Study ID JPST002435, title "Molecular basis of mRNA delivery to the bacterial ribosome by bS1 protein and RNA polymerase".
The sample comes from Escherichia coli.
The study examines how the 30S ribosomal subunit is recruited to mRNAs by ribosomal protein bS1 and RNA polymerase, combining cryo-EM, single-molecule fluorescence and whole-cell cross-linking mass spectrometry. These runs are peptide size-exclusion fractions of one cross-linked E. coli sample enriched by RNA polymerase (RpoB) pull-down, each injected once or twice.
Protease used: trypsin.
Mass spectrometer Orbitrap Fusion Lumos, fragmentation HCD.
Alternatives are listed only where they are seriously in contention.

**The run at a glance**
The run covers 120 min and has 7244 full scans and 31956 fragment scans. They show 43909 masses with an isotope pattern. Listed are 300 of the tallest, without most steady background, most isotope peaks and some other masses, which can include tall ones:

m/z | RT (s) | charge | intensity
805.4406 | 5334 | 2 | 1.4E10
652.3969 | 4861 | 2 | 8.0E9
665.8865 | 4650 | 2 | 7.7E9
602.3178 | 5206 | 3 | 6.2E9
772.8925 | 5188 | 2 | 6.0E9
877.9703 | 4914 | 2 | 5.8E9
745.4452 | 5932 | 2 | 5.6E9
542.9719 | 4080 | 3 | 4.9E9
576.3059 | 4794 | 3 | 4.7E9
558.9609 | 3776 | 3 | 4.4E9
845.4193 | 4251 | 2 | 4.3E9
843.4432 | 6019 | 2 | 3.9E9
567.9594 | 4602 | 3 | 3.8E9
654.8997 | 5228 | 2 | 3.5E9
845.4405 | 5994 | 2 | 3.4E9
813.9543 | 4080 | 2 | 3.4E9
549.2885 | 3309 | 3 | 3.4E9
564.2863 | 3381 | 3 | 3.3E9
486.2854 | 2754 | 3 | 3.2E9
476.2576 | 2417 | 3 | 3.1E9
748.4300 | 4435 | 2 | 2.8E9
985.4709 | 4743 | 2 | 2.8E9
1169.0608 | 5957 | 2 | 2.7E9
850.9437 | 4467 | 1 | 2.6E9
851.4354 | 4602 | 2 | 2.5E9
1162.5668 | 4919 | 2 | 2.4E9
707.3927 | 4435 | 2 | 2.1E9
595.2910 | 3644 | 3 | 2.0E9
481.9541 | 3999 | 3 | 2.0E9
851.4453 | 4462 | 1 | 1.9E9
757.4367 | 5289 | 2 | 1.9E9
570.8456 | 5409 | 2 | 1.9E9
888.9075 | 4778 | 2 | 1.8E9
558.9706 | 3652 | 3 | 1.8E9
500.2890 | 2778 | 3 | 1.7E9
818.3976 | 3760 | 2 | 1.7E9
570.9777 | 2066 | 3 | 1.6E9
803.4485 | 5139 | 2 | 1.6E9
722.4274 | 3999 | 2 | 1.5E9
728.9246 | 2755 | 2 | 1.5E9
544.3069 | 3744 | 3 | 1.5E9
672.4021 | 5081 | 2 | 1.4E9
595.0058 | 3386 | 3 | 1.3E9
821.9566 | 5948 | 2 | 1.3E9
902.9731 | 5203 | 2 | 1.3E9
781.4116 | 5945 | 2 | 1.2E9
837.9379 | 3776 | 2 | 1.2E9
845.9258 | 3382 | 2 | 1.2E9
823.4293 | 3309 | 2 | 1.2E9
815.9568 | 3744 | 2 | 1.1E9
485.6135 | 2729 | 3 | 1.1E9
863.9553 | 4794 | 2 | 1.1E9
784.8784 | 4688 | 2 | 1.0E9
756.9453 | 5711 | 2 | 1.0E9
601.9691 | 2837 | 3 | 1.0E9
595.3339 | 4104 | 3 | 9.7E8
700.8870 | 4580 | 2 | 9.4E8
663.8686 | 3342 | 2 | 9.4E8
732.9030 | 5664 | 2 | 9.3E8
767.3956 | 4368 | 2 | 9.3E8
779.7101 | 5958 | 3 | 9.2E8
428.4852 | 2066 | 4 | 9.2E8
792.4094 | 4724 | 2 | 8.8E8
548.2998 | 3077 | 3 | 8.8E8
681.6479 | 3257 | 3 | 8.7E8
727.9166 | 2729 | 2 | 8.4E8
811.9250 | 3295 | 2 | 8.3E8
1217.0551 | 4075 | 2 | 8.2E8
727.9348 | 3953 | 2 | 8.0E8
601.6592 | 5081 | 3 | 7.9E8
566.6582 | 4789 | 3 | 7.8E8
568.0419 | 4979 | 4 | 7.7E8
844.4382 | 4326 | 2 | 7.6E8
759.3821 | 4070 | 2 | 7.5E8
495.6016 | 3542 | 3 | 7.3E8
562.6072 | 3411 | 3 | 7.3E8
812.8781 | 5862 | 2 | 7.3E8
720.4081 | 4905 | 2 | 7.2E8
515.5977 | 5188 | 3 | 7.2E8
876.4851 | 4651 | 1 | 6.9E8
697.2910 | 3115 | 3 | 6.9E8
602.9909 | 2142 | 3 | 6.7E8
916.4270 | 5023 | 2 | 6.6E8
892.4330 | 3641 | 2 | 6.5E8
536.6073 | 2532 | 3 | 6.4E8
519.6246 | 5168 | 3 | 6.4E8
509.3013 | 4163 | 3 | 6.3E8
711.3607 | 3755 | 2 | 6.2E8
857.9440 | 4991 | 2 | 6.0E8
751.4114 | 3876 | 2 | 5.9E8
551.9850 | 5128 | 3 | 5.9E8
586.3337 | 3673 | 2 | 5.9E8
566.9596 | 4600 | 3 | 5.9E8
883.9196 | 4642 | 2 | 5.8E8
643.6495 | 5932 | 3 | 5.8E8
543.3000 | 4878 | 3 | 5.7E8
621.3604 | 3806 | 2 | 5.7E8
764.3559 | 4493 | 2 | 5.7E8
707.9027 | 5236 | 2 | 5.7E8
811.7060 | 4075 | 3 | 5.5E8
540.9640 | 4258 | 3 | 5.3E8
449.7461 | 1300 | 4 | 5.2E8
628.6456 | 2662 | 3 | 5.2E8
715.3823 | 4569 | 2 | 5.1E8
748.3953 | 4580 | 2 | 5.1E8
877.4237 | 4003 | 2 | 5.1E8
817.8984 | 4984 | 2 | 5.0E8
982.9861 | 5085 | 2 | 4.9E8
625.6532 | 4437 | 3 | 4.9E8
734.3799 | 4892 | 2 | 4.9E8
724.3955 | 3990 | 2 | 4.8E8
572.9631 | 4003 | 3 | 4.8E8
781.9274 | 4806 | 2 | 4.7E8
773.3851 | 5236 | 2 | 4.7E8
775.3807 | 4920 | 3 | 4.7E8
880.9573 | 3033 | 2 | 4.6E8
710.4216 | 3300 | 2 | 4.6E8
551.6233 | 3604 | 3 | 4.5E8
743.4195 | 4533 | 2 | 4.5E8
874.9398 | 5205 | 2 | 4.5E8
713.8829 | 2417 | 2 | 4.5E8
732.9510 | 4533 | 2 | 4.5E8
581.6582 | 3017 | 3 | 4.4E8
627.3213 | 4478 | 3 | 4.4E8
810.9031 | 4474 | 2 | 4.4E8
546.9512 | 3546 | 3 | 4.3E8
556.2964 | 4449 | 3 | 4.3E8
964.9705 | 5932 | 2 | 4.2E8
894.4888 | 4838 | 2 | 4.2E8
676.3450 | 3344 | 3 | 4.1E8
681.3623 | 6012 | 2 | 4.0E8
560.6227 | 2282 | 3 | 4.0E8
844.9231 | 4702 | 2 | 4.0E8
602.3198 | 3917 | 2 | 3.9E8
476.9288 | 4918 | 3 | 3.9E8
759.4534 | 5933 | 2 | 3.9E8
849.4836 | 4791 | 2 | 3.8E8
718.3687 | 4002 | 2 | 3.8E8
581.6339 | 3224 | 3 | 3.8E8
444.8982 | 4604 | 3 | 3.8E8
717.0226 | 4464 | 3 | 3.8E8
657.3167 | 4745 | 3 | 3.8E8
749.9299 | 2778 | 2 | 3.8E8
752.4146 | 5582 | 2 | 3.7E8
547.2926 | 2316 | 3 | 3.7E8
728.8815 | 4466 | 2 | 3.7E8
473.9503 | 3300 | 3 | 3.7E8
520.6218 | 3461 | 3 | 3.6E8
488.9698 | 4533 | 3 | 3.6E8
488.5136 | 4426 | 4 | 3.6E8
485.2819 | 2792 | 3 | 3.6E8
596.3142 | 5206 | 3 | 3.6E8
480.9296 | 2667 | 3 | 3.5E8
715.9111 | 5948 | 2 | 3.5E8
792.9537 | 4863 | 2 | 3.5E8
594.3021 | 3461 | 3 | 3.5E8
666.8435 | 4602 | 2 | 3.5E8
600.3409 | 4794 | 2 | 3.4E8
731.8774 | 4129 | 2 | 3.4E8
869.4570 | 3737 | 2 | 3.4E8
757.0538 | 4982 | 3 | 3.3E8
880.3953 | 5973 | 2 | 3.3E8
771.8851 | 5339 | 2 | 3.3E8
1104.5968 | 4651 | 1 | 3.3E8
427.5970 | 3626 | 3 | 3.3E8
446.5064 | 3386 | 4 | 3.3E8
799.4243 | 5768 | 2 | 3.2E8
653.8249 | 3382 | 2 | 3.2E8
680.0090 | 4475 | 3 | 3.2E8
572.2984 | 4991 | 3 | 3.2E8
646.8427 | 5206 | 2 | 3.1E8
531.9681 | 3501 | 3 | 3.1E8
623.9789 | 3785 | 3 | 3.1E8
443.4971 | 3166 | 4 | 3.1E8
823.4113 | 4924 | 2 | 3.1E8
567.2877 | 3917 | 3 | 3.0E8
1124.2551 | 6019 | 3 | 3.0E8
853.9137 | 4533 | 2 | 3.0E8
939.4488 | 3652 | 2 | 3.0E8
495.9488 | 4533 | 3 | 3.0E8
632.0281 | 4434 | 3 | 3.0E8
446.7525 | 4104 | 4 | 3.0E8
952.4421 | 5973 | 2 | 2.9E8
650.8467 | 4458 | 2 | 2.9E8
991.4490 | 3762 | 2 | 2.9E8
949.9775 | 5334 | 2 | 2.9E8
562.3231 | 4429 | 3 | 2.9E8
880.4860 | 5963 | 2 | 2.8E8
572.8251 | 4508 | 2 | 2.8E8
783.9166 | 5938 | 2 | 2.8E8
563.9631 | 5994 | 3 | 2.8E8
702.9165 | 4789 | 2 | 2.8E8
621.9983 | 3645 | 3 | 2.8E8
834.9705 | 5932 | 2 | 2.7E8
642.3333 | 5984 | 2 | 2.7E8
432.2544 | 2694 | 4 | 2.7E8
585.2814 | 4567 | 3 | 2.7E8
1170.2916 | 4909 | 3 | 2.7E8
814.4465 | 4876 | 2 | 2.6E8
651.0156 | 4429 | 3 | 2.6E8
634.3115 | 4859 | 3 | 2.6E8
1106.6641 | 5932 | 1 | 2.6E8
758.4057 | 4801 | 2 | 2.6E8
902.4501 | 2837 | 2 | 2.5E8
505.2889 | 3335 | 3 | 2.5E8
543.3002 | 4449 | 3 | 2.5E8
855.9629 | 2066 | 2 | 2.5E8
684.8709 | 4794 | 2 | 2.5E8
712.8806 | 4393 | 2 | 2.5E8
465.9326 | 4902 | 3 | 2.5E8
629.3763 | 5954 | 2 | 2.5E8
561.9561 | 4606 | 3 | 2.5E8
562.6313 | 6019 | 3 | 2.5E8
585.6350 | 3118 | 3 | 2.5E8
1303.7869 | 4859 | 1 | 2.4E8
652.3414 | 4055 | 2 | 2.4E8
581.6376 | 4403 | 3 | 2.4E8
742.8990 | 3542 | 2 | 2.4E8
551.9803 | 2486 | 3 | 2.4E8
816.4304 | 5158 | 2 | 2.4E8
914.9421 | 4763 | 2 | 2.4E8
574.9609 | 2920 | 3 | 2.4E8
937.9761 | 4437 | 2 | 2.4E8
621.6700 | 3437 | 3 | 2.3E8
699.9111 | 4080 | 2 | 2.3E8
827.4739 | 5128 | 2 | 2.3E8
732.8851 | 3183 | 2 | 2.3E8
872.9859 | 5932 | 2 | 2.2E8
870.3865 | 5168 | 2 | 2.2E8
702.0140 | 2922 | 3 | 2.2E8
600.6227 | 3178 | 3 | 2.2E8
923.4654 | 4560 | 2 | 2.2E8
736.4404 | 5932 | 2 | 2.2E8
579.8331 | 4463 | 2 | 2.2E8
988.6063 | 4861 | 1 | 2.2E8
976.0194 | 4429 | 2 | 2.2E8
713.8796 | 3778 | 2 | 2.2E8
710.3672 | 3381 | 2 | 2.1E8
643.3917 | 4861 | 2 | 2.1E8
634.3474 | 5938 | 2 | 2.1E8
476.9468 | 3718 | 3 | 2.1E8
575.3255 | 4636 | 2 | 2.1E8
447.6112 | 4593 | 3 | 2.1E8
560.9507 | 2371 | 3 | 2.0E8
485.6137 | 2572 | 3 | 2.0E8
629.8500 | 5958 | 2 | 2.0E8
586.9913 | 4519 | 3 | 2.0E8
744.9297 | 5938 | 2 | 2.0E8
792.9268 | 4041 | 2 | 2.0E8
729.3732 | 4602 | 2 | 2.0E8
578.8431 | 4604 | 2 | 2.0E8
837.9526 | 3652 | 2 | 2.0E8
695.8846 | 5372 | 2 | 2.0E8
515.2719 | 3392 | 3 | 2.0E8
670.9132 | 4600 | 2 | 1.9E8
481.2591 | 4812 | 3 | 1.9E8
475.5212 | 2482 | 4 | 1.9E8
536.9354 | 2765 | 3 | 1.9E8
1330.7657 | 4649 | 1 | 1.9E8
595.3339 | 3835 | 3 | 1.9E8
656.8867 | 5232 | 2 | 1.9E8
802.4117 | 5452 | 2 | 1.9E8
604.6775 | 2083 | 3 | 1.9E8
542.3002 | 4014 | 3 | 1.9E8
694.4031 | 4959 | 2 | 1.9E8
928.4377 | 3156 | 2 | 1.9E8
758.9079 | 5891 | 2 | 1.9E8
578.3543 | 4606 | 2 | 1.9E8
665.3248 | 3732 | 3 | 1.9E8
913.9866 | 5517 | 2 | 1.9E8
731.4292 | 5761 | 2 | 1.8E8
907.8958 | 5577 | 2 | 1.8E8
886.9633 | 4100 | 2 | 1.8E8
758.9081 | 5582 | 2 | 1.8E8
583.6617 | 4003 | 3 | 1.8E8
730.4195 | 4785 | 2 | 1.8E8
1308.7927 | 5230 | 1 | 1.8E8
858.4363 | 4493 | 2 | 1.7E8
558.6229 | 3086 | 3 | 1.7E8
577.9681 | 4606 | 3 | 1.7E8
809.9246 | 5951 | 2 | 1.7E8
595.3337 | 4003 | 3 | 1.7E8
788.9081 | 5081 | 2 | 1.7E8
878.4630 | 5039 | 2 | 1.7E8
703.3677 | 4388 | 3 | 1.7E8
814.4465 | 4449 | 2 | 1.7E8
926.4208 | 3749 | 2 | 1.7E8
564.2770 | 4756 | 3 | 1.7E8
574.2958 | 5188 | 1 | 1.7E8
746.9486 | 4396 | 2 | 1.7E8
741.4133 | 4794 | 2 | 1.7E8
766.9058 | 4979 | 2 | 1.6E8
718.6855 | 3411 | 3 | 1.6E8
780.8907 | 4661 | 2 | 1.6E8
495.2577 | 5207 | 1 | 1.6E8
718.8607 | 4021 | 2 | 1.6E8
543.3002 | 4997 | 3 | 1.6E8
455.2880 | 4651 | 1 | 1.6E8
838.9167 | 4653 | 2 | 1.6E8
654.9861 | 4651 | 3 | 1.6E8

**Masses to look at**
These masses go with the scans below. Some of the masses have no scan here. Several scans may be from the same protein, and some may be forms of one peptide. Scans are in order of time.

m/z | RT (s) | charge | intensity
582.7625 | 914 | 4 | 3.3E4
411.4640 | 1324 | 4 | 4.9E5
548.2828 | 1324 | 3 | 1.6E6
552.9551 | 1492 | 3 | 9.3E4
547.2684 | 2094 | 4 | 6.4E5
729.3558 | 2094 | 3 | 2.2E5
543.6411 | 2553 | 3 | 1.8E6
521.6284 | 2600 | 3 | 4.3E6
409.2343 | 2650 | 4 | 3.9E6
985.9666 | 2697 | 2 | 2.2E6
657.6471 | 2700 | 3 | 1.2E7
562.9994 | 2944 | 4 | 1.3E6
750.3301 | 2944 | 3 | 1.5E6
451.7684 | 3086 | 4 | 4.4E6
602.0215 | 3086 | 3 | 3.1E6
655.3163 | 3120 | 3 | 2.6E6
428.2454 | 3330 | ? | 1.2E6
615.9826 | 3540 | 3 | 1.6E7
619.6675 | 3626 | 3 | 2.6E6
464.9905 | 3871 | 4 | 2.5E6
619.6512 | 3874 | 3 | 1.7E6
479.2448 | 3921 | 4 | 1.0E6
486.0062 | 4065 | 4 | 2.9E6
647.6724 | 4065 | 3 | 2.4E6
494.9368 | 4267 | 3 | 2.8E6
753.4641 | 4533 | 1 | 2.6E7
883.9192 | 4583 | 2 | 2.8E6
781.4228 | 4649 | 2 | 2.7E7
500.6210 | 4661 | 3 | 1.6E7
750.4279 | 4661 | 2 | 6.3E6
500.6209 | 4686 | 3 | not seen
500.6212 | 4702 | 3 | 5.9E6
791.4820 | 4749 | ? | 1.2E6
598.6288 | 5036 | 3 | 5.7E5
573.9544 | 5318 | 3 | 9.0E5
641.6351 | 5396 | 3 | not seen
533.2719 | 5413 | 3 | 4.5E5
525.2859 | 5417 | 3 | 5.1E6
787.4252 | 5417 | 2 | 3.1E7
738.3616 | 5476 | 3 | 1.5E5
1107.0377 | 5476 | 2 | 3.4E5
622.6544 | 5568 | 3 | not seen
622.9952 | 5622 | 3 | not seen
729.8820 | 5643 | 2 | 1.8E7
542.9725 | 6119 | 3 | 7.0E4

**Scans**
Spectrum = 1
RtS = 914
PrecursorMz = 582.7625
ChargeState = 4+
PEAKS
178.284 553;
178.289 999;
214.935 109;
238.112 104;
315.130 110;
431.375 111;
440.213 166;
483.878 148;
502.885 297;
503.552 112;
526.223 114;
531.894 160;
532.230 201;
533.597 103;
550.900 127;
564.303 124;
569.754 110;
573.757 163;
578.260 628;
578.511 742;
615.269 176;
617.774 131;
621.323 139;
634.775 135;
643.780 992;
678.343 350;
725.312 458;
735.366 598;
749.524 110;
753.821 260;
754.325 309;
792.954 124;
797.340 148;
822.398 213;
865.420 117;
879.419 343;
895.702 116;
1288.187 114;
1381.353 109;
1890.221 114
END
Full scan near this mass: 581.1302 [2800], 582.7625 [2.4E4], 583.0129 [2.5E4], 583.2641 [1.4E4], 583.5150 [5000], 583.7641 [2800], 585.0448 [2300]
Best hit: HSSGGGSR[Methyl]GGSSSGGGYGSGGGGSSSVK (confidence 30%) or something unlisted (confidence 70%)
Fragment annotation:
440.213 y11++
483.878 b17+++
502.885 b18+++
531.894 b19+++
532.230 b19+++ iso1
550.900 b20+++
564.303 y6+
578.260 p-H2O++++
578.511 p-NH3++++
615.269 b15++
621.323 y7+
634.775 b16-H2O++
643.780 b16++
678.343 y8+
725.312 b17++
735.366 y9+
753.821 b18++
754.325 b18++ iso1
797.340 b19++
822.398 y10+
879.419 y11+

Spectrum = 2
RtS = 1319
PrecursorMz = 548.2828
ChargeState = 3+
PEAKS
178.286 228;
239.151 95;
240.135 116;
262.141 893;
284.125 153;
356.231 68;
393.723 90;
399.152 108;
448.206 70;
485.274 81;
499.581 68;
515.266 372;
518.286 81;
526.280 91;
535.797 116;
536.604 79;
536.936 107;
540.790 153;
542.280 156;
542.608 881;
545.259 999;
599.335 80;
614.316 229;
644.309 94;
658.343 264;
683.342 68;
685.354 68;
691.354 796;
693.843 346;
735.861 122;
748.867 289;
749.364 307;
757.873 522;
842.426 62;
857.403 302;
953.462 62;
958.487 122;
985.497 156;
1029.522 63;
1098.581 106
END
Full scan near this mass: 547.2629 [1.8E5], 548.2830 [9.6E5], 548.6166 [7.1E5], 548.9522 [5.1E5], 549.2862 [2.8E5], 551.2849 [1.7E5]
Best hit: KQVEEAGDKLPADDK (confidence 99%)
Fragment annotation:
239.151 b2-H2O+
240.135 b2-NH3+
262.141 y2+
284.125 int PAD
356.231 b3+
393.723 y7++
399.152 int PADD
448.206 y4+
485.274 b4+
515.266 y10++
540.790 b10-H2O++
542.280 p-H2O+++
542.608 p-NH3+++
545.259 y5+
614.316 b5+
644.309 y12++
658.343 y6+
685.354 b6+
691.354 b13++
693.843 y13++
748.867 b14++
749.364 y14-NH3++
757.873 y14++
857.403 b8+
958.487 y9+
985.497 b9+
1029.522 y10+
1098.581 b10+

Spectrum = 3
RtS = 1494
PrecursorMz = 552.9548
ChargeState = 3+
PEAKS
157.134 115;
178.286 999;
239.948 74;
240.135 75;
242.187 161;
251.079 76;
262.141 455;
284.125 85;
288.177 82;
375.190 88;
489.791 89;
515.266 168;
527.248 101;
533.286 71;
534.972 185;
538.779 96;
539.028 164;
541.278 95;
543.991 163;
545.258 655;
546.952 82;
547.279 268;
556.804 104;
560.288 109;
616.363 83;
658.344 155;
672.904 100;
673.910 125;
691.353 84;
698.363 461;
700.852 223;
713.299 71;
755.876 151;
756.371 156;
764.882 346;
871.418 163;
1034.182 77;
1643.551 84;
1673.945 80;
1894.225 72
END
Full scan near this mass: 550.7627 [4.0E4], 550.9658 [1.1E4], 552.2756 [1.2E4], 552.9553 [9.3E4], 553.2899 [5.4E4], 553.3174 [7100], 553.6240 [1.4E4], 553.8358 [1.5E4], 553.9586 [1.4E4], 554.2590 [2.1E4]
Best hit: KQVE[Methyl]EAGDKLPADDK (confidence 45%) or KQVEE[Methyl]AGDKLPADDK (confidence 45%)
The peaks do not settle the modification site.
Fragment annotation (first sequence):
240.135 b2-NH3+
242.187 int KL
262.141 y2+
284.125 int PAD
515.266 y10++
527.248 y5-H2O+
545.258 y5+
546.952 p-H2O+++
547.279 p-NH3+++
556.804 b10++
658.344 y6+
698.363 b13++
700.852 y13++
755.876 b14++
756.371 y14-NH3++
764.882 y14++
871.418 b8+

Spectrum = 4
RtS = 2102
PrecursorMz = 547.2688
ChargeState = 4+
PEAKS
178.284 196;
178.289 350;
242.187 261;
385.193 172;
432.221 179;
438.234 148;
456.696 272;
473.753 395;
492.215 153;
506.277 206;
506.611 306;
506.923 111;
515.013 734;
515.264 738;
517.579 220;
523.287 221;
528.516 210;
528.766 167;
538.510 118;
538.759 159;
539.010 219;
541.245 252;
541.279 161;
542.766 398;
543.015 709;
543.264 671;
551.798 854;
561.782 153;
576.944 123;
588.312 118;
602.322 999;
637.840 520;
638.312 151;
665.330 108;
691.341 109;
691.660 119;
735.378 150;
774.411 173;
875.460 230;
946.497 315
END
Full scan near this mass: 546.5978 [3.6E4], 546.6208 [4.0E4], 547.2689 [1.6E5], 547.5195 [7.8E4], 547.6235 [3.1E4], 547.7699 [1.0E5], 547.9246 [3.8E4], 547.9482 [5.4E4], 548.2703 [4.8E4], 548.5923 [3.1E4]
Best hit: IC[Carbamidomethyl]HLNNC[Carbamidomethyl]ATGVATQDDKLR (confidence 99%)
Fragment annotation:
242.187 int KL
438.234 y7++
456.696 b7++
473.753 y8++
492.215 b8++
523.287 y9++
542.766 p-H2O++++
543.015 p-NH3++++
543.264 p-NH3++++ iso1
551.798 y10++
602.322 y11++
637.840 y12++
638.312 b5+
691.660 y18+++
774.411 y6+
875.460 y7+
946.497 y8+

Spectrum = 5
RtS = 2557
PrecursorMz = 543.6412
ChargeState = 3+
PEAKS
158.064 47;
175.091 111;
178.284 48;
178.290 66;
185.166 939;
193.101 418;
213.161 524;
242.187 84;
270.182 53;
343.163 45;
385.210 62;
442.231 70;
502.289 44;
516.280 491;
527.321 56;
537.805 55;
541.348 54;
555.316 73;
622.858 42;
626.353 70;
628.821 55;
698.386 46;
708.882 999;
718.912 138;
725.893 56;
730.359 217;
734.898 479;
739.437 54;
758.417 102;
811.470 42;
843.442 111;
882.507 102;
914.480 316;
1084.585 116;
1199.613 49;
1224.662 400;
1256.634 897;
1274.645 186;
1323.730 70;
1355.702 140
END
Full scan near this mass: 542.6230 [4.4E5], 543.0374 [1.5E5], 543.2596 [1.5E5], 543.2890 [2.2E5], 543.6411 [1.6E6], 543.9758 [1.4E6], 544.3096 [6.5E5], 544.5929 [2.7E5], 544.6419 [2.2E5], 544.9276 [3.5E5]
Best hit: IVGDGIAIKPTGNKM[Oxidation]V (confidence 95%)
Fragment annotation:
185.166 a2+
213.161 b2+
242.187 a3+
270.182 b3+
343.163 int GDGI
385.210 b4+
442.231 b5+
502.289 y9++
527.321 a6+
537.805 y10++
555.316 b6+
622.858 y12++
626.353 b7+
698.386 y7-CH4SO+
708.882 y14++
739.437 b8+
758.417 y15++

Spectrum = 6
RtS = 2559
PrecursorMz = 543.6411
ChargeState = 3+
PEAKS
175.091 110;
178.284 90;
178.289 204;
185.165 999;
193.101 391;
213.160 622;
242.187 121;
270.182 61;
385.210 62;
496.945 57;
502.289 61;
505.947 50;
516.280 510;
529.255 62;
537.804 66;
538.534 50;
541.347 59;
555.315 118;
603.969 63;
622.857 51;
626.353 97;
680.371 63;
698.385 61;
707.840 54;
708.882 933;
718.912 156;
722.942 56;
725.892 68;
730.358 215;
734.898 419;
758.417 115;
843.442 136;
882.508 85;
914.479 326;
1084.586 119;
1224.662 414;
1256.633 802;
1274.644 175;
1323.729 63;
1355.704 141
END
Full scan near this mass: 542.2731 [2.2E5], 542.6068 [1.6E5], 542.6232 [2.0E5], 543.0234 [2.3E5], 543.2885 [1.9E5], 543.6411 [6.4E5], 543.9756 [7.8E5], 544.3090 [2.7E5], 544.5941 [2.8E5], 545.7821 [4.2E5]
The same precursor as scan 5 and at about the same time. The peaks in common include scan 5's b4+, b6+, b7+, y9++, y10++, y12++, y14++ and y15++.
Best hit: IVGDGIAIKPTGNKM[Oxidation]V (confidence 80%) or something unlisted (confidence 20%)
Fragment annotation:
185.165 a2+
213.160 b2+
242.187 a3+
270.182 b3+
385.210 b4+
502.289 y9++
505.947 y15+++
537.804 y10++
555.315 b6+
622.857 y12++
626.353 b7+
680.371 y13++
698.385 y7-CH4SO+
708.882 y14++
758.417 y15++

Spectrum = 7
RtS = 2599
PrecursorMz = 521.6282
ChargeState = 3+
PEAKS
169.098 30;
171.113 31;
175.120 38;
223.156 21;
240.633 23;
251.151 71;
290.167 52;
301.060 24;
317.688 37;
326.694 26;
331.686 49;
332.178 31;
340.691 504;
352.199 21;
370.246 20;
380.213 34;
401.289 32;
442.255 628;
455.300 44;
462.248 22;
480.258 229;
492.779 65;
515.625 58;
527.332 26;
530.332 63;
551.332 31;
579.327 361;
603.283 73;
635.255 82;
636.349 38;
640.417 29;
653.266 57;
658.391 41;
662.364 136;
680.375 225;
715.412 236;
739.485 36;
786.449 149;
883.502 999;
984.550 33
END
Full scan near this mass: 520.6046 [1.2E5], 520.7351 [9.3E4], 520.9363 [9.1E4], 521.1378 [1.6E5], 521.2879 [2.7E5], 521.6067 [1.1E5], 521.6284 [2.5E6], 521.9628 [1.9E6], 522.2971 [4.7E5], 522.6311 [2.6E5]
Best hit: HLTQVTPAGQEIIR (confidence 99%)
Fragment annotation:
169.098 int PA
175.120 y1+
223.156 a2+
240.633 b4++
251.151 b2+
290.167 b5++
331.686 b6-H2O++
332.178 b6-NH3++
340.691 b6++
352.199 b3+
380.213 b7-H2O++
401.289 y3+
442.255 y8++
462.248 b4-H2O+
480.258 b4+
492.779 y9++
515.625 p-H2O+++
530.332 y4+
551.332 a5+
579.327 b5+
658.391 y5+
662.364 b6-H2O+
680.375 b6+
715.412 y6+
786.449 y7+
883.502 y8+
984.550 y9+

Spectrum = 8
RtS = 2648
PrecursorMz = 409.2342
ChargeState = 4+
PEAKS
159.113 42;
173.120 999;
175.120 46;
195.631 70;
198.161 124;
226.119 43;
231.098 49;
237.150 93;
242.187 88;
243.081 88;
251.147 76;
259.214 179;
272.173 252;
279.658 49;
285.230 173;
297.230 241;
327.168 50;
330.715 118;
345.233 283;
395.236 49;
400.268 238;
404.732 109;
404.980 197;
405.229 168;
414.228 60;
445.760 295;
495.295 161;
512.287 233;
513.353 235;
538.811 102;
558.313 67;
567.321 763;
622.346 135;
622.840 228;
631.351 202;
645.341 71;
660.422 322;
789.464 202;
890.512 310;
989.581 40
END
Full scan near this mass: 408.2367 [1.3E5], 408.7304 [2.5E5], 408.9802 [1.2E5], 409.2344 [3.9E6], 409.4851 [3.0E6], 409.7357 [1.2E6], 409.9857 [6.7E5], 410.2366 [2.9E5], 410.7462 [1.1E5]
Best hit: no confident match

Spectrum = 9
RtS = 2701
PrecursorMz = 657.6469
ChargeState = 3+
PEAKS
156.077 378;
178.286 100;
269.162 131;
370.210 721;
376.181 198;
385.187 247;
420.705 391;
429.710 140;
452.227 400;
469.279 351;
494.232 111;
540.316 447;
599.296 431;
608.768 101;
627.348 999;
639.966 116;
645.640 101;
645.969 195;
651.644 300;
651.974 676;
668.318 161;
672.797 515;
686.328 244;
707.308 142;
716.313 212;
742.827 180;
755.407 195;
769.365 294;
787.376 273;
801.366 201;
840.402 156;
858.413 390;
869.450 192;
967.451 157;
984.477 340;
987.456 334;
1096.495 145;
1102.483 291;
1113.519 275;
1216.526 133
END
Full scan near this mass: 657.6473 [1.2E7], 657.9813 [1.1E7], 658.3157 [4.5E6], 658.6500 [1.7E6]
Best hit: HSQVFSTAEDNQSAVTIH (confidence 99%)
Fragment annotation:
156.077 y1+
269.162 y2+
370.210 y3+
385.187 b7-H2O++
420.705 b8-H2O++
429.710 b8++
452.227 b4+
469.279 y4+
494.232 b9++
540.316 y5+
599.296 b5+
608.768 b11++
627.348 y6+
651.644 p-H2O+++
651.974 p-NH3+++
668.318 b6-H2O+
672.797 b12++
686.328 b6+
707.308 b13-H2O++
716.313 b13++
742.827 b14-H2O++
755.407 y7+
769.365 b7-H2O+
787.376 b7+
801.366 b15++
840.402 b8-H2O+
858.413 b8+
869.450 y8+
967.451 y9-NH3+
984.477 y9+
987.456 b9+
1096.495 y10-NH3+
1102.483 b10+
1113.519 y10+
1216.526 b11+

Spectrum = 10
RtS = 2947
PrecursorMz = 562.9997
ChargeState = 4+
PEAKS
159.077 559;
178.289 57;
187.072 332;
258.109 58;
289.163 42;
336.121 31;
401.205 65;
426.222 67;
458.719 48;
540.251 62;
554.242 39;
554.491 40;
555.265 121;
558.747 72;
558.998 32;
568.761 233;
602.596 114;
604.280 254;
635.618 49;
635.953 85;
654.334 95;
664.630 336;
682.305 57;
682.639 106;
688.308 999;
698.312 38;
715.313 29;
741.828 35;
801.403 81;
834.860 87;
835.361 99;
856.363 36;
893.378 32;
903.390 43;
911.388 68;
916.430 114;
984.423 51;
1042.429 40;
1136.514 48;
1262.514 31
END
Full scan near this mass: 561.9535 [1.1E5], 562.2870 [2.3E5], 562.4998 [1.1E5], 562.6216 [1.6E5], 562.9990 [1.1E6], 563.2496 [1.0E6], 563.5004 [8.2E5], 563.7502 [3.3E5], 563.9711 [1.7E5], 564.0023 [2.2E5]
Best hit: DAASVHGESGMAGYDFVEHNR (confidence 99%)
Fragment annotation:
159.077 a2+
187.072 b2+
258.109 b3+
289.163 y2+
336.121 int GYD
401.205 y6++
426.222 y3+
458.719 y7++
540.251 y8++
555.265 y4+
558.747 p-NH3++++
558.998 p-NH3++++ iso1
568.761 y9++
602.596 y16+++
604.280 y10++
635.618 y17+++
635.953 y17+++ iso1
654.334 y5+
664.630 y18+++
688.308 y19+++
698.312 y12++
741.828 y13++
801.403 y6+
834.860 y15++
835.361 y15++ iso1
893.378 b10-H2O+
903.390 y16++
911.388 b10+
916.430 y7+
1042.429 b11+
1136.514 y9+

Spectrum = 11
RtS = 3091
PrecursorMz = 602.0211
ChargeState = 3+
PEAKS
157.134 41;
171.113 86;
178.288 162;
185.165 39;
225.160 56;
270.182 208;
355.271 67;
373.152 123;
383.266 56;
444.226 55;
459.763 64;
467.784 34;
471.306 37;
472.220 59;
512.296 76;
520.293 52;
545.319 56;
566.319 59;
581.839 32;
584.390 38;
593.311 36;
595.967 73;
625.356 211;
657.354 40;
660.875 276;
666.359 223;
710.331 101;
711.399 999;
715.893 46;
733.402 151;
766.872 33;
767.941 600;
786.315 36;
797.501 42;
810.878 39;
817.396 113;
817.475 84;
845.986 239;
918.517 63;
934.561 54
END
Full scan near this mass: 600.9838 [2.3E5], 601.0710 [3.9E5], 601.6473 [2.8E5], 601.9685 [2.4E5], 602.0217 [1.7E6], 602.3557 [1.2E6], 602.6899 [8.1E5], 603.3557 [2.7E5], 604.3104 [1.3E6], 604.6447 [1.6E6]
Best hit: LGVITASEVHNVIAKPR (confidence 99%)
Fragment annotation:
171.113 b2+
270.182 b3+
355.271 a4+
383.266 b4+
467.784 y8++
471.306 y4+
512.296 y14+++
545.319 y15+++
581.839 y10++
584.390 y5+
625.356 y11++
660.875 y12++
711.399 y13++
767.941 y14++
797.501 y7+
817.475 y15++
845.986 y16++
934.561 y8+

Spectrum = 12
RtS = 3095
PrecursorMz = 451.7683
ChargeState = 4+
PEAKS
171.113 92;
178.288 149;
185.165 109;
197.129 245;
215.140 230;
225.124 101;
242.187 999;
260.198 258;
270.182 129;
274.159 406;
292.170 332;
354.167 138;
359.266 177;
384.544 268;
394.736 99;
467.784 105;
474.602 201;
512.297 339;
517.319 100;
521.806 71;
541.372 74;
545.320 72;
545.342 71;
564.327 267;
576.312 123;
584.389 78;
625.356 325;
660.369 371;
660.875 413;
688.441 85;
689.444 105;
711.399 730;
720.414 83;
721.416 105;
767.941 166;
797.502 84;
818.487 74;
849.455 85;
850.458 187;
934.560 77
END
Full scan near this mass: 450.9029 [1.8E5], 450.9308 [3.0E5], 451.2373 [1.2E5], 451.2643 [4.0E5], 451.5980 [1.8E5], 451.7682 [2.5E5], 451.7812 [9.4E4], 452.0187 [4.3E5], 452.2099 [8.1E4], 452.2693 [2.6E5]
Same neutral mass as scan 11, at another charge and at about the same time. Recurring here: scan 11's y8+, y8++, y11++, y12++, y13++, y14++, y14+++ and y15+++.
Best hit: LGVITASEVHNVIAKPR (confidence 99%)
Fragment annotation:
171.113 b2+
197.129 int IT-H2O
215.140 int IT
242.187 a3+
270.182 b3+
467.784 y8++
474.602 y13+++
512.297 y14+++
517.319 y9++
545.320 y15+++
564.327 y16+++
584.389 y5+
625.356 y11++
660.875 y12++
711.399 y13++
767.941 y14++
797.502 y7+
934.560 y8+

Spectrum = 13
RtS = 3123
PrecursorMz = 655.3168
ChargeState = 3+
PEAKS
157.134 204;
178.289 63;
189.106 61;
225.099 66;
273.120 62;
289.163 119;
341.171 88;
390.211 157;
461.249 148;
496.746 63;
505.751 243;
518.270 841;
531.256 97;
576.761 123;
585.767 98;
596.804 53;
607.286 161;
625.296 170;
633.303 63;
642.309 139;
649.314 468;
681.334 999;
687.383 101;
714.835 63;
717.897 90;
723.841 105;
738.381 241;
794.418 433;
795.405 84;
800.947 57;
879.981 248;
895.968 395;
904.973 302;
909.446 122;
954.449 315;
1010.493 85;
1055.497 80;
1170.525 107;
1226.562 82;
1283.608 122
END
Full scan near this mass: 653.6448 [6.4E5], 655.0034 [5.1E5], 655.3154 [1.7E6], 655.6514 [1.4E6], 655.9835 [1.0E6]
Best hit: SHEASIIGNTC[Carbamidomethyl]LYGATGGR (confidence 99%)
Fragment annotation:
225.099 b2+
273.120 int GNT
289.163 y3+
341.171 y7++
390.211 y4+
461.249 y5+
496.746 b10-H2O++
505.751 b10++
518.270 y6+
576.761 b11-H2O++
585.767 b11++
607.286 b6-H2O+
625.296 b6+
633.303 b12-H2O++
642.309 b12++
649.314 p-H2O+++
681.334 y7+
714.835 b13-H2O++
723.841 b13++
738.381 b7+
794.418 y8+
795.405 b8+
909.446 b9+
954.449 y9+
1010.493 b10+
1055.497 y10+
1170.525 b11+
1226.562 y12+
1283.608 b12+

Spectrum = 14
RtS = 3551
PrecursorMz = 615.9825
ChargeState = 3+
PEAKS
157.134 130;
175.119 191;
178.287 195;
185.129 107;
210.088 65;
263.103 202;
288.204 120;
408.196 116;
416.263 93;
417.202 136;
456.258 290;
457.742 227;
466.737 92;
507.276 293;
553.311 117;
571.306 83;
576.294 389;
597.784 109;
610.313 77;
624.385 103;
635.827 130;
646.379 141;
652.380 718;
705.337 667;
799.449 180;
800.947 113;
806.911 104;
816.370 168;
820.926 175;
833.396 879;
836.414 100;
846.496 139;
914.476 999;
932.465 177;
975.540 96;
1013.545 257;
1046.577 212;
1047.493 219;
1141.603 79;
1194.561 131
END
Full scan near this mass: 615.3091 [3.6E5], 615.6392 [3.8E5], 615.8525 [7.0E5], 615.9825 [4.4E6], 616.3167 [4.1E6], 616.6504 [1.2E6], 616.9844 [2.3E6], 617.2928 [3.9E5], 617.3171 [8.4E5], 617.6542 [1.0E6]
Best hit: no peptide assigned

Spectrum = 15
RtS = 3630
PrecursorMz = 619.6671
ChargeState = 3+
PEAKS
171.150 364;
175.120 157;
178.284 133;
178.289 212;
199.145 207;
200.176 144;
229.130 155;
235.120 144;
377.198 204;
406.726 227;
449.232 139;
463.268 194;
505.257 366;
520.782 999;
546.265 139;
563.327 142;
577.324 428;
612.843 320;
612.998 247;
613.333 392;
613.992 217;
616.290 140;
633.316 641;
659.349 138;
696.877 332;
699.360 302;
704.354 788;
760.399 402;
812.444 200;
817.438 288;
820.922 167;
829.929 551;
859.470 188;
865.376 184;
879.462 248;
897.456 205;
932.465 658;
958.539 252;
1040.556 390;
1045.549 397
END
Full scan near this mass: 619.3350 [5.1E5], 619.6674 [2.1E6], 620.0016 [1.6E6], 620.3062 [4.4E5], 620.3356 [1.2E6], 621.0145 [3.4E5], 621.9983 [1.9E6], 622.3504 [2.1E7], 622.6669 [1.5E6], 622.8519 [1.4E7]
Best hit: VVEHPHILDIAQQAMR (confidence 99%)
Fragment annotation:
171.150 a2+
175.120 y1+
199.145 b2+
235.120 int HP
377.198 y3+
406.726 b7++
463.268 b8++
505.257 y4+
520.782 b9++
577.324 b10++
612.843 b11++
613.992 p-NH3+++
616.290 y5-NH3+
633.316 y5+
696.877 y12++
699.360 b6+
704.354 y6+
812.444 b7+
817.438 y7+
820.922 y14-H2O++
829.929 y14++
879.462 y15++
932.465 y8+
1040.556 b9+
1045.549 y9+

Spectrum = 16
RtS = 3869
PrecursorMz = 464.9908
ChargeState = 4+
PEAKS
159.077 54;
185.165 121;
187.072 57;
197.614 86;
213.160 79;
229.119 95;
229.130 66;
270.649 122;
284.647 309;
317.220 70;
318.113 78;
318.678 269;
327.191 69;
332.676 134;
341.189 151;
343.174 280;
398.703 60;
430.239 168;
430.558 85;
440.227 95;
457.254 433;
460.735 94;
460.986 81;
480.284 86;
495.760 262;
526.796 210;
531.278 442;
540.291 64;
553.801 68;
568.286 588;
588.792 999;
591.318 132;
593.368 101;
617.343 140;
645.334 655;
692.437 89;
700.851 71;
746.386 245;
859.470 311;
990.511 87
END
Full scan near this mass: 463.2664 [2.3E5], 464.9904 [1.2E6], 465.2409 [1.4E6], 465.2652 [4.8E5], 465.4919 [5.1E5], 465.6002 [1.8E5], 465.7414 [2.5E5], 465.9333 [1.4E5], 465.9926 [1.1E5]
Best hit: GREPQLDAMLEHYGIK (confidence 99%)
Fragment annotation:
159.077 int DA-CO
187.072 int DA
229.119 int LD
284.647 b5++
317.220 y3+
318.113 int DAM
332.676 b6-NH3++
341.189 b6++
343.174 b3+
398.703 b7++
430.239 y7++
430.558 y11+++
440.227 b4+
460.735 p-NH3++++
460.986 p-NH3++++ iso1
480.284 y4+
495.760 y8++
531.278 y9++
540.291 a5+
568.286 b5+
588.792 y10++
617.343 y5+
645.334 y11++
700.851 y12-NH3++
746.386 y6+
859.470 y7+
990.511 y8+

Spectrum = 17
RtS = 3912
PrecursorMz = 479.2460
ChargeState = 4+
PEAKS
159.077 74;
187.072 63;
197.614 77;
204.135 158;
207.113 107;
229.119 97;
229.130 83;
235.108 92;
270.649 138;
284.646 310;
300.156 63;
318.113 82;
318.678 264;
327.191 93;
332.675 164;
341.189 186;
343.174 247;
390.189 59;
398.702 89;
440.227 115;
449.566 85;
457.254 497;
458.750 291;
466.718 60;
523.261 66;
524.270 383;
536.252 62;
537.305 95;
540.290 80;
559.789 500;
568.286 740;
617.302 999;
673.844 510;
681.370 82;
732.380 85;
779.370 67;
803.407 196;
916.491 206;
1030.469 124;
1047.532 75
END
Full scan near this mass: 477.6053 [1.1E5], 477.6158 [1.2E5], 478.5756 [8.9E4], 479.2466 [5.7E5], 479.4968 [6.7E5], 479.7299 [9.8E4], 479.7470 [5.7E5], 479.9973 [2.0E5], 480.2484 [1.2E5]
Compared with scan 16, this peptide measures about 57.02 Da heavier. Recurring here: that scan's b3+, b4+, b5+, b5++, b6++ and b7++. Moved by the same mass, divided by the ion's charge: that scan's y4+ to 537.305 (y5+ here), y6+ to 803.407 (y7+ here), y7+ to 916.491 (y8+ here), y7++ to 458.750 (y8++ here), y8+ to 1047.532 (y9+ here).
Best hit: GREPQLDAMLEHYGIKG (confidence 99%)
Fragment annotation:
159.077 int DA-CO
187.072 int DA
204.135 y2+
229.119 int LD
284.646 b5++
300.156 int LDA
318.113 int DAM
332.675 b6-NH3++
341.189 b6++
343.174 b3+
390.189 b7-NH3++
398.702 b7++
440.227 b4+
449.566 y12+++
458.750 y8++
524.270 y9++
537.305 y5+
540.290 a5+
559.789 y10++
568.286 b5+
617.302 y11++
673.844 y12++
681.370 b6+
779.370 b7-NH3+
803.407 y7+
916.491 y8+
1047.532 y9+

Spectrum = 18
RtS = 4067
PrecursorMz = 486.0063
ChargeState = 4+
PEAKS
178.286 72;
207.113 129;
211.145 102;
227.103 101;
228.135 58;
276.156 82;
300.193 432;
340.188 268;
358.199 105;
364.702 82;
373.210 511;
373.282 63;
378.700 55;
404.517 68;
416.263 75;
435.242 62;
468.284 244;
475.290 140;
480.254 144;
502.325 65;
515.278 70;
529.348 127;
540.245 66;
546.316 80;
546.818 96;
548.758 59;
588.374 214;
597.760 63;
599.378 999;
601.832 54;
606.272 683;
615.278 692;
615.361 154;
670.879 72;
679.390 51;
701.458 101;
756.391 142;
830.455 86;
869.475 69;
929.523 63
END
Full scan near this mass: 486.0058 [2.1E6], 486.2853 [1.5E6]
Best hit: EYDHIKDVNDLPELLK (confidence 90%)
Fragment annotation:
211.145 int LP
227.103 int PE
300.193 y5++
340.188 int LPE
373.282 y3+
502.325 y4+
548.758 b9-H2O++
599.378 y5+
606.272 b10-H2O++
615.278 b10++

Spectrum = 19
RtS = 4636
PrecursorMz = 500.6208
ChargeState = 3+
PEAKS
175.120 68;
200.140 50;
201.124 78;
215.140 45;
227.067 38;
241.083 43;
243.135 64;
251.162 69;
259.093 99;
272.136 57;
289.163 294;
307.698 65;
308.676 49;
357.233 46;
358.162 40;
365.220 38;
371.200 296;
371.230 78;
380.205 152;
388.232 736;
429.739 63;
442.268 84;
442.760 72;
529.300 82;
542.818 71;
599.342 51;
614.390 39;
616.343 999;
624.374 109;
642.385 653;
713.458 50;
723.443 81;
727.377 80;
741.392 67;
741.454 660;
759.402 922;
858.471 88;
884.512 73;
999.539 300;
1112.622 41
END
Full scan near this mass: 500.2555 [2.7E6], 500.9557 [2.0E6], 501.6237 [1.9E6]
Best hit: AKLESLVE[Methyl]DLVNR (confidence 90%)
Fragment annotation:
175.120 y1+
200.140 b2+
201.124 int SL
215.140 int LE-CO
241.083 int E[Methyl]D-H2O
243.135 int LE
251.162 y4++
259.093 int E[Methyl]D
272.136 y2-NH3+
289.163 y2+
308.676 y5++
358.162 int VE[Methyl]D
371.230 b7++
380.205 y6++
388.232 y3+
429.739 y7++
442.268 b4+
442.760 b8++
529.300 b5+
614.390 a6+
616.343 y5+
624.374 b6-H2O+
642.385 b6+
713.458 a7+
723.443 b7-H2O+
741.392 y6-H2O+
741.454 b7+
759.402 y6+
858.471 y7+
884.512 b8+
999.539 b9+
1112.622 b10+

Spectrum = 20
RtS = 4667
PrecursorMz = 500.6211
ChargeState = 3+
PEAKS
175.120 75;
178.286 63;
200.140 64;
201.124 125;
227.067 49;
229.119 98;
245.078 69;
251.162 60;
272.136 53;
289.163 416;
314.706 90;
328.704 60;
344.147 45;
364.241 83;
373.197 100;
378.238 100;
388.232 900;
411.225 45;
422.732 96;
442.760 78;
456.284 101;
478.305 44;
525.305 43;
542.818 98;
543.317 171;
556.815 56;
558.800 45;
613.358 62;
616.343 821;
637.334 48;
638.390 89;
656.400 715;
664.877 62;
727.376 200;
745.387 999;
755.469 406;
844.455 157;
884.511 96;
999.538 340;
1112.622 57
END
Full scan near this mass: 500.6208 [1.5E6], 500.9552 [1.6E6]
Same precursor as scan 19. A modification may sit on another residue here, which would move the fragments between the two sites. The peaks in common include that scan's b8++, b9+, b10+, y1+, y2+, y3+, y4++ and y5+.
Best hit: AKLE[Methyl]SLVEDLVNR (confidence 85%) or something unlisted (confidence 15%)
Fragment annotation:
175.120 y1+
200.140 b2+
201.124 int SL
227.067 int ED-H2O
229.119 int VE
245.078 int ED
251.162 y4++
272.136 y2-NH3+
289.163 y2+
328.704 b6++
344.147 int VED
373.197 y6++
378.238 b7++
388.232 y3+
422.732 y7++
442.760 b8++
456.284 b4+
525.305 b5-H2O+
543.317 b5+
556.815 b10++
616.343 y5+
638.390 b6-H2O+
656.400 b6+
727.376 y6-H2O+
745.387 y6+
755.469 b7+
844.455 y7+
884.511 b8+
999.538 b9+
1112.622 b10+

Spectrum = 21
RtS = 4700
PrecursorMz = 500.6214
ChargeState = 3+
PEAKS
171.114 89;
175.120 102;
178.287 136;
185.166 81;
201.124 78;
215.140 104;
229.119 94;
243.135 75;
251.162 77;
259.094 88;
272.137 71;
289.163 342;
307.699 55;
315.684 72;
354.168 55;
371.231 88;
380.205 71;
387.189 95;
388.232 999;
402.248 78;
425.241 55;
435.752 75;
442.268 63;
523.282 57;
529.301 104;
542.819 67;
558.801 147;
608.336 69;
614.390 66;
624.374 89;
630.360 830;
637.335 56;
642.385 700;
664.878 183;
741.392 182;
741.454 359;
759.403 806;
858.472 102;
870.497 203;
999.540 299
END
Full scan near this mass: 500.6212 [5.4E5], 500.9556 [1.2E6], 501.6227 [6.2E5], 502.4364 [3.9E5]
Best hit: none found

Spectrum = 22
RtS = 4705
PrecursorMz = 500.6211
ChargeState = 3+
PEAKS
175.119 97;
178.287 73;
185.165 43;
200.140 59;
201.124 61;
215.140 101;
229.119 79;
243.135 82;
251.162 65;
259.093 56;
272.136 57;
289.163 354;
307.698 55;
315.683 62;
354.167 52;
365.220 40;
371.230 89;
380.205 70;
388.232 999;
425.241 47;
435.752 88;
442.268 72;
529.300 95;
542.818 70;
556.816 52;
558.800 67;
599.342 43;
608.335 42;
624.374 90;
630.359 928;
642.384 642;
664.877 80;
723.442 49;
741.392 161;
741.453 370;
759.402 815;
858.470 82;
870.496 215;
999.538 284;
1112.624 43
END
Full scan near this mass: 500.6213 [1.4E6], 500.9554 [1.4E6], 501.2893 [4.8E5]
Best hit: no confident match

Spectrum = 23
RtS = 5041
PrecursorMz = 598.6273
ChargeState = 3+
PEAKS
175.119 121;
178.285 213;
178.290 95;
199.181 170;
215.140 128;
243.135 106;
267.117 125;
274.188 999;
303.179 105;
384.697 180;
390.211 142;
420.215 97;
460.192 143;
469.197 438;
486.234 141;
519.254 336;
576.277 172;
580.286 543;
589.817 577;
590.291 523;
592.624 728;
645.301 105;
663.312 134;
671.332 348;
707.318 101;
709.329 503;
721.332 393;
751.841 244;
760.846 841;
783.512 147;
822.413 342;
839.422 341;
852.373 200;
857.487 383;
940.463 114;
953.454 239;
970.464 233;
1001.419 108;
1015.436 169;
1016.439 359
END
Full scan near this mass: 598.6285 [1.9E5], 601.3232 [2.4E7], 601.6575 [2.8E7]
Best hit: unassigned

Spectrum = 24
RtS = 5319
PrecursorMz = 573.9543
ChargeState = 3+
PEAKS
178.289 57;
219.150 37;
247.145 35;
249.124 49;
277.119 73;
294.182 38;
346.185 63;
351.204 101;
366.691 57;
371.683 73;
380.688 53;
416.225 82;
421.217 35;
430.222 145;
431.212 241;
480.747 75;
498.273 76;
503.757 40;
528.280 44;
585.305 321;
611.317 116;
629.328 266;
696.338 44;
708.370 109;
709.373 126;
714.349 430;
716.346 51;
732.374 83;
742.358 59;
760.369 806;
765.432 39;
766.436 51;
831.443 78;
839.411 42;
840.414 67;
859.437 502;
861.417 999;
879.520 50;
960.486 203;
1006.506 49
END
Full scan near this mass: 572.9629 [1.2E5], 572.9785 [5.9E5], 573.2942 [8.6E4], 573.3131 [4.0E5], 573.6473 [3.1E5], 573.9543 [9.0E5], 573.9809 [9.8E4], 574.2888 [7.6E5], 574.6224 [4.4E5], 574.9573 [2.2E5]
Best hit: ERELTMVFESFGFK (confidence 99%)
Fragment annotation:
219.150 int VF-CO
247.145 int VF
249.124 int FE-CO
277.119 int FE
294.182 y2+
351.204 y3+
371.683 b6-H2O++
380.688 b6++
421.217 b7-H2O++
430.222 b7++
431.212 y7++
480.747 y8++
498.273 y4+
503.757 b8++
528.280 b4+
585.305 y5+
611.317 b5-H2O+
629.328 b5+
696.338 y6-H2O+
714.349 y6+
732.374 a6+
742.358 b6-H2O+
760.369 b6+
831.443 a7+
859.437 b7+
861.417 y7+
960.486 y8+
1006.506 b8+

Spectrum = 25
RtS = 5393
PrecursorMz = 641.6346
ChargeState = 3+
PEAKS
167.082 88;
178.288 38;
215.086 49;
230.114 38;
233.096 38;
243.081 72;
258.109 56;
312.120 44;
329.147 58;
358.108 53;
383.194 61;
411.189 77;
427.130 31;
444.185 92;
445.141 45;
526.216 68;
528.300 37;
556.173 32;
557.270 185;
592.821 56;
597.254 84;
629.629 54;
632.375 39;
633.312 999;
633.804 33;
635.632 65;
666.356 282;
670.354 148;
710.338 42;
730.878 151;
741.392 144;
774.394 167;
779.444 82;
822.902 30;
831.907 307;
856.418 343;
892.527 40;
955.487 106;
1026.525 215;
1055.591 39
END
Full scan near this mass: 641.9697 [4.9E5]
Best hit: EMDSEFEYLFTDLRK (confidence 99%)
Fragment annotation:
233.096 a2+
243.081 b2-H2O+
358.108 b3-H2O+
445.141 b4-H2O+
528.300 y8++
592.821 y9++
632.375 y5+
635.632 p-H2O+++
666.356 y10++
730.878 y11++
774.394 y12++
779.444 y6+
822.902 y13-H2O++
831.907 y13++
892.527 y7+
1055.591 y8+

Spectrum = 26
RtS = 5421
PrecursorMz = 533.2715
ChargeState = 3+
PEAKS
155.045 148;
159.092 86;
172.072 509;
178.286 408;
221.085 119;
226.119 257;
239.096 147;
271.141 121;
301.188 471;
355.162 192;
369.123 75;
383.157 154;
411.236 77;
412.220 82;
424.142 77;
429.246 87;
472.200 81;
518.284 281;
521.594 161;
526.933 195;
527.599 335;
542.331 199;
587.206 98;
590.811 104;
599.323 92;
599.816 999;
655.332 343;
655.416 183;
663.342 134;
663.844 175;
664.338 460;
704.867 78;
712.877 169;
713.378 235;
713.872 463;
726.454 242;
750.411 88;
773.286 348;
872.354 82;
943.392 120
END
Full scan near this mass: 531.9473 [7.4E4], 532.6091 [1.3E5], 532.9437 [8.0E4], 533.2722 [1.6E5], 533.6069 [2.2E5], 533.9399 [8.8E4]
Best hit: GNVEYWVALIQPGK with an aluminium ion in place of three protons (+23.958 Da) (unlocalised) (confidence 90%)
Fragment annotation:
155.045 b2-NH3+
159.092 immonium W
172.072 b2+
226.119 int QP
271.141 b3+
301.188 y3+
411.236 y4-H2O+
412.220 y4-NH3+
424.142 b4+
429.246 y4+
527.599 p-NH3+++
542.331 y5+
587.206 b5+
655.332 y11-H2O++
655.416 y6+
664.338 y11++
704.867 y12-H2O++
713.872 y12++
726.454 y7+
773.286 b6+
872.354 b7+
943.392 b8+

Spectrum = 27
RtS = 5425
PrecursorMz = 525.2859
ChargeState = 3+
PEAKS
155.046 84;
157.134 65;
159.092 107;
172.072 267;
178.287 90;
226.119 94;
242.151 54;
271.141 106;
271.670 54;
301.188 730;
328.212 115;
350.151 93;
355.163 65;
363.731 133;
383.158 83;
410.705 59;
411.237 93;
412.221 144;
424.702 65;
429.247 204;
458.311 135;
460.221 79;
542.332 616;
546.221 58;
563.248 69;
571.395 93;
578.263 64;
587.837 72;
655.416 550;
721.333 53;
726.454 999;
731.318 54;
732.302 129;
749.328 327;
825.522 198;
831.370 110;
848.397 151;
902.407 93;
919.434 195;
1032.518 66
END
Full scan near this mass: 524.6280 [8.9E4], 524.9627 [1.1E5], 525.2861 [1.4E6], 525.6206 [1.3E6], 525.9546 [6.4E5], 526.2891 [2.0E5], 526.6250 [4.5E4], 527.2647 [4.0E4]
Compared with scan 26, the neutral mass is about 23.96 Da lighter. The peaks in common include scan 26's b2+, b3+, y3+, y4+, y5+, y6+ and y7+. Shifted by that mass: scan 26's b5+ to 563.248, b6+ to 749.328, b7+ to 848.397, b8+ to 919.434.
Best hit: GNVEYWVALIQPGK (confidence 99%)
Fragment annotation:
155.046 b2-NH3+
159.092 immonium W
172.072 b2+
226.119 int QP
242.151 int IQ
271.141 b3+
271.670 y5++
301.188 y3+
328.212 y6++
350.151 int YW
363.731 y7++
383.158 b4-NH3+
411.237 y4-H2O+
412.221 y4-NH3+
429.247 y4+
542.332 y5+
546.221 b5-NH3+
563.248 b5+
578.263 int VEYW
587.837 y10++
655.416 y6+
721.333 a6+
726.454 y7+
731.318 b6-H2O+
732.302 b6-NH3+
749.328 b6+
825.522 y8+
831.370 b7-NH3+
848.397 b7+
902.407 b8-NH3+
919.434 b8+
1032.518 b9+

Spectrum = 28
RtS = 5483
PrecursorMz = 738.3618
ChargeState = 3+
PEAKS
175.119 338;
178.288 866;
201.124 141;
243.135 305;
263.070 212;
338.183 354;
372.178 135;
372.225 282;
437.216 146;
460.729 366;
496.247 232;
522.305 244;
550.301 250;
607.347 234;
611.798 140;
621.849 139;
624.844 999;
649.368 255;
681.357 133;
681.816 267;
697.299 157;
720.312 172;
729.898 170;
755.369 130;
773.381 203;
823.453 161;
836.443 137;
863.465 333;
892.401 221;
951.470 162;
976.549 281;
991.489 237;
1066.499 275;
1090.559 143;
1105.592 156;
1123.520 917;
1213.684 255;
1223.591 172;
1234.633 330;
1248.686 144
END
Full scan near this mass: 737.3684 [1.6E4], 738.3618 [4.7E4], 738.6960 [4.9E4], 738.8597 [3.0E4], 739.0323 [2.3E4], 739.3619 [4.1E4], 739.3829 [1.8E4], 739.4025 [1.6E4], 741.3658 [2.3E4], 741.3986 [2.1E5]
Best hit: QNSQTTLFAVGDDWQAIYR (confidence 99%)
Fragment annotation:
175.119 y1+
338.183 y2+
522.305 y4+
611.798 y10++
755.369 b7-H2O+
773.381 b7+
836.443 y6+
951.470 y7+
991.489 b9+
1066.499 y8+
1090.559 b10+
1123.520 y9+

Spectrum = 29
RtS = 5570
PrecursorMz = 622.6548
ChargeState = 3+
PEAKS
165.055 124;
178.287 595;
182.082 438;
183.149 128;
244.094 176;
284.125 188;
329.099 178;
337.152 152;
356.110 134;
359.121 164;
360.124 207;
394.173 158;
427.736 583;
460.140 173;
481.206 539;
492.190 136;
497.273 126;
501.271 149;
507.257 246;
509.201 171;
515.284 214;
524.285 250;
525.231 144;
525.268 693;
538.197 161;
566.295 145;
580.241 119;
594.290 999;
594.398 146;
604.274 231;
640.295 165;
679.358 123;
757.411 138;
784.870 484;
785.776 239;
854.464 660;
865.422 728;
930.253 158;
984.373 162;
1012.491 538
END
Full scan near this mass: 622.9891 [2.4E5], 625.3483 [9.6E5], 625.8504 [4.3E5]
Best hit: RFDFLGEFPLEPVN[Deamidated]GK (confidence 40%) or something unlisted (confidence 60%)
Fragment annotation:
427.736 y8++
501.271 y9++
515.284 y5+
679.358 b5+
757.411 y7+
854.464 y8+
865.422 b7+
1012.491 b8+

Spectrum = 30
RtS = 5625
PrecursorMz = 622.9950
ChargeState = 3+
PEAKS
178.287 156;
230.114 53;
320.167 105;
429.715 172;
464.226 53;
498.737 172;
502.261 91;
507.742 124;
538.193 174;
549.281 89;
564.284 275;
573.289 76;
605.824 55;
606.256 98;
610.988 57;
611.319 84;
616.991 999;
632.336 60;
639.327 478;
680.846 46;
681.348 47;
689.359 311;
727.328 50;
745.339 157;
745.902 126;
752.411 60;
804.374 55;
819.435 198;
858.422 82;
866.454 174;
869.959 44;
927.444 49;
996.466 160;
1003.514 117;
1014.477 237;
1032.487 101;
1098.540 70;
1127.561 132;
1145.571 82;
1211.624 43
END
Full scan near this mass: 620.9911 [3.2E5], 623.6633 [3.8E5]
Best hit: QTFINFLHNLPFYGR (confidence 99%)
Fragment annotation:
230.114 b2+
320.167 y5++
502.261 y8++
549.281 b9-H2O++
605.824 b10-H2O++
616.991 p-H2O+++
632.336 y10++
639.327 y5+
680.846 y11-NH3++
681.348 y11-NH3++ iso1
689.359 y11++
745.902 y12++
752.411 y6+
819.435 y13++
866.454 y7+
869.959 y14++
1003.514 y8+
1098.540 b9-NH3+
1211.624 b10-NH3+

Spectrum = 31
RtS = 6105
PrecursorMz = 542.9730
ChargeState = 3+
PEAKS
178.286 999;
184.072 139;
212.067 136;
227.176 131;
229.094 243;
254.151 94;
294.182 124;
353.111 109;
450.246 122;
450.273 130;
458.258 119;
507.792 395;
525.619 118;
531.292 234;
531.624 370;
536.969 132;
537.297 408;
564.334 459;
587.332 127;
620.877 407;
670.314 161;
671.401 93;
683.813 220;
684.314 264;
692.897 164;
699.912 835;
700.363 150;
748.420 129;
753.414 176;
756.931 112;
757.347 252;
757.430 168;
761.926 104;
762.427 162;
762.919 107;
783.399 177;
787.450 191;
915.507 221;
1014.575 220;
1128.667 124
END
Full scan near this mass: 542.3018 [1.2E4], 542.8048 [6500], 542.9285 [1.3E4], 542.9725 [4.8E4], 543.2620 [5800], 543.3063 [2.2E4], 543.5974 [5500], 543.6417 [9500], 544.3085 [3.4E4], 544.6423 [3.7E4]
Best hit: unknown

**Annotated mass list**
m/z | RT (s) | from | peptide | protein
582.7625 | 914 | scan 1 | HSSGGGSR[Methyl]GGSSSGGGYGSGGGGSSSVK (only a guess) | KRT2 of Homo sapiens (or a close relative), a contaminant, if the peptide is right
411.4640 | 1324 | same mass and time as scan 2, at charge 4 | KQVEEAGDKLPADDK | dnaK
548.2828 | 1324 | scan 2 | KQVEEAGDKLPADDK | dnaK
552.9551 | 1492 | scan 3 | KQVE[Methyl]EAGDKLPADDK (site uncertain) | dnaK
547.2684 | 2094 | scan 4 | IC[Carbamidomethyl]HLNNC[Carbamidomethyl]ATGVATQDDKLR | gltB
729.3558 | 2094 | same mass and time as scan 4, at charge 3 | IC[Carbamidomethyl]HLNNC[Carbamidomethyl]ATGVATQDDKLR | gltB
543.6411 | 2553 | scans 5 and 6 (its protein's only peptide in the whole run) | IVGDGIAIKPTGNKM[Oxidation]V | crr (rests on one peptide)
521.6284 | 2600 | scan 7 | HLTQVTPAGQEIIR | cysB
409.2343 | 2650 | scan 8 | no label | -
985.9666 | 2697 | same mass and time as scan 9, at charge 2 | HSQVFSTAEDNQSAVTIH | dnaK
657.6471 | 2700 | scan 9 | HSQVFSTAEDNQSAVTIH | dnaK
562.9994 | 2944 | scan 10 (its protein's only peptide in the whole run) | DAASVHGESGMAGYDFVEHNR | rihC (rests on one peptide)
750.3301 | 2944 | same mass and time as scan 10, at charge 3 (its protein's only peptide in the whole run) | DAASVHGESGMAGYDFVEHNR | rihC (rests on one peptide)
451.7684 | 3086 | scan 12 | LGVITASEVHNVIAKPR | Exonuclease (Q8X5G3)
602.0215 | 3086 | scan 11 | LGVITASEVHNVIAKPR | Exonuclease (Q8X5G3)
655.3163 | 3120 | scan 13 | SHEASIIGNTC[Carbamidomethyl]LYGATGGR | gltB
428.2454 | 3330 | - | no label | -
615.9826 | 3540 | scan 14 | no label | -
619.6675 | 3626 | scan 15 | VVEHPHILDIAQQAMR | pepT
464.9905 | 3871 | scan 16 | GREPQLDAMLEHYGIK | prlC
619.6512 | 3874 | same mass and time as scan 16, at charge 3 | GREPQLDAMLEHYGIK | prlC
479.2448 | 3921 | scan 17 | GREPQLDAMLEHYGIKG | prlC
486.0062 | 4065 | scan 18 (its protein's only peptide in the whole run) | EYDHIKDVNDLPELLK | ppa (rests on one peptide)
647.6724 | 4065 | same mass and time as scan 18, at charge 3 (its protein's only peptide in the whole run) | EYDHIKDVNDLPELLK | ppa (rests on one peptide)
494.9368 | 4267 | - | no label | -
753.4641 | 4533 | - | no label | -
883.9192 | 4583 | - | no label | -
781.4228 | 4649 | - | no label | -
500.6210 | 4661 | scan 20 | AKLE[Methyl]SLVEDLVNR | dnaK
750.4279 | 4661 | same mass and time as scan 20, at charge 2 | AKLE[Methyl]SLVEDLVNR | dnaK
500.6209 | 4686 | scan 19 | AKLESLVE[Methyl]DLVNR | dnaK
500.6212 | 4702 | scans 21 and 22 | no label | -
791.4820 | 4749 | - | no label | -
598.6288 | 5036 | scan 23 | no label | -
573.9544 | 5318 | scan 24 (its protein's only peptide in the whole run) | ERELTMVFESFGFK | rapZ (rests on one peptide)
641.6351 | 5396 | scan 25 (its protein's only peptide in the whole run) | EMDSEFEYLFTDLRK | tdcE (rests on one peptide)
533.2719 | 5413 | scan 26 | GNVEYWVALIQPGK + an aluminium ion in place of three protons (+23.958 Da) (site open) | rplP
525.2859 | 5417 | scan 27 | GNVEYWVALIQPGK | rplP
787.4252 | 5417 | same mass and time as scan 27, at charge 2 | GNVEYWVALIQPGK | rplP
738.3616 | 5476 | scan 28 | QNSQTTLFAVGDDWQAIYR | helD
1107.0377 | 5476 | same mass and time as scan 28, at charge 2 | QNSQTTLFAVGDDWQAIYR | helD
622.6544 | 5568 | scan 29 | RFDFLGEFPLEPVN[Deamidated]GK (only a guess) | murC, if the peptide is right
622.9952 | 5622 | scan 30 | QTFINFLHNLPFYGR | murC
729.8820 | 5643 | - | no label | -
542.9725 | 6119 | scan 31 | no label | -

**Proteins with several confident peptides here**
- Scans 2, 3, 9, 19 and 20: 3 peptides of Chaperone protein DnaK (dnaK, P0A6Z0). These scans cover residues 303-315, 422-439 and 548-562 of its 638 residues.
- Scans 4 and 13: 2 peptides of Glutamate synthase [NADPH] large chain (gltB, P09831). These scans cover residues 1107-1125 and 1319-1337 of its 1486 residues.
- Scans 16 and 17: 2 peptides of Oligopeptidase A (prlC, P27298). These scans cover residues 664-680 of its 680 residues.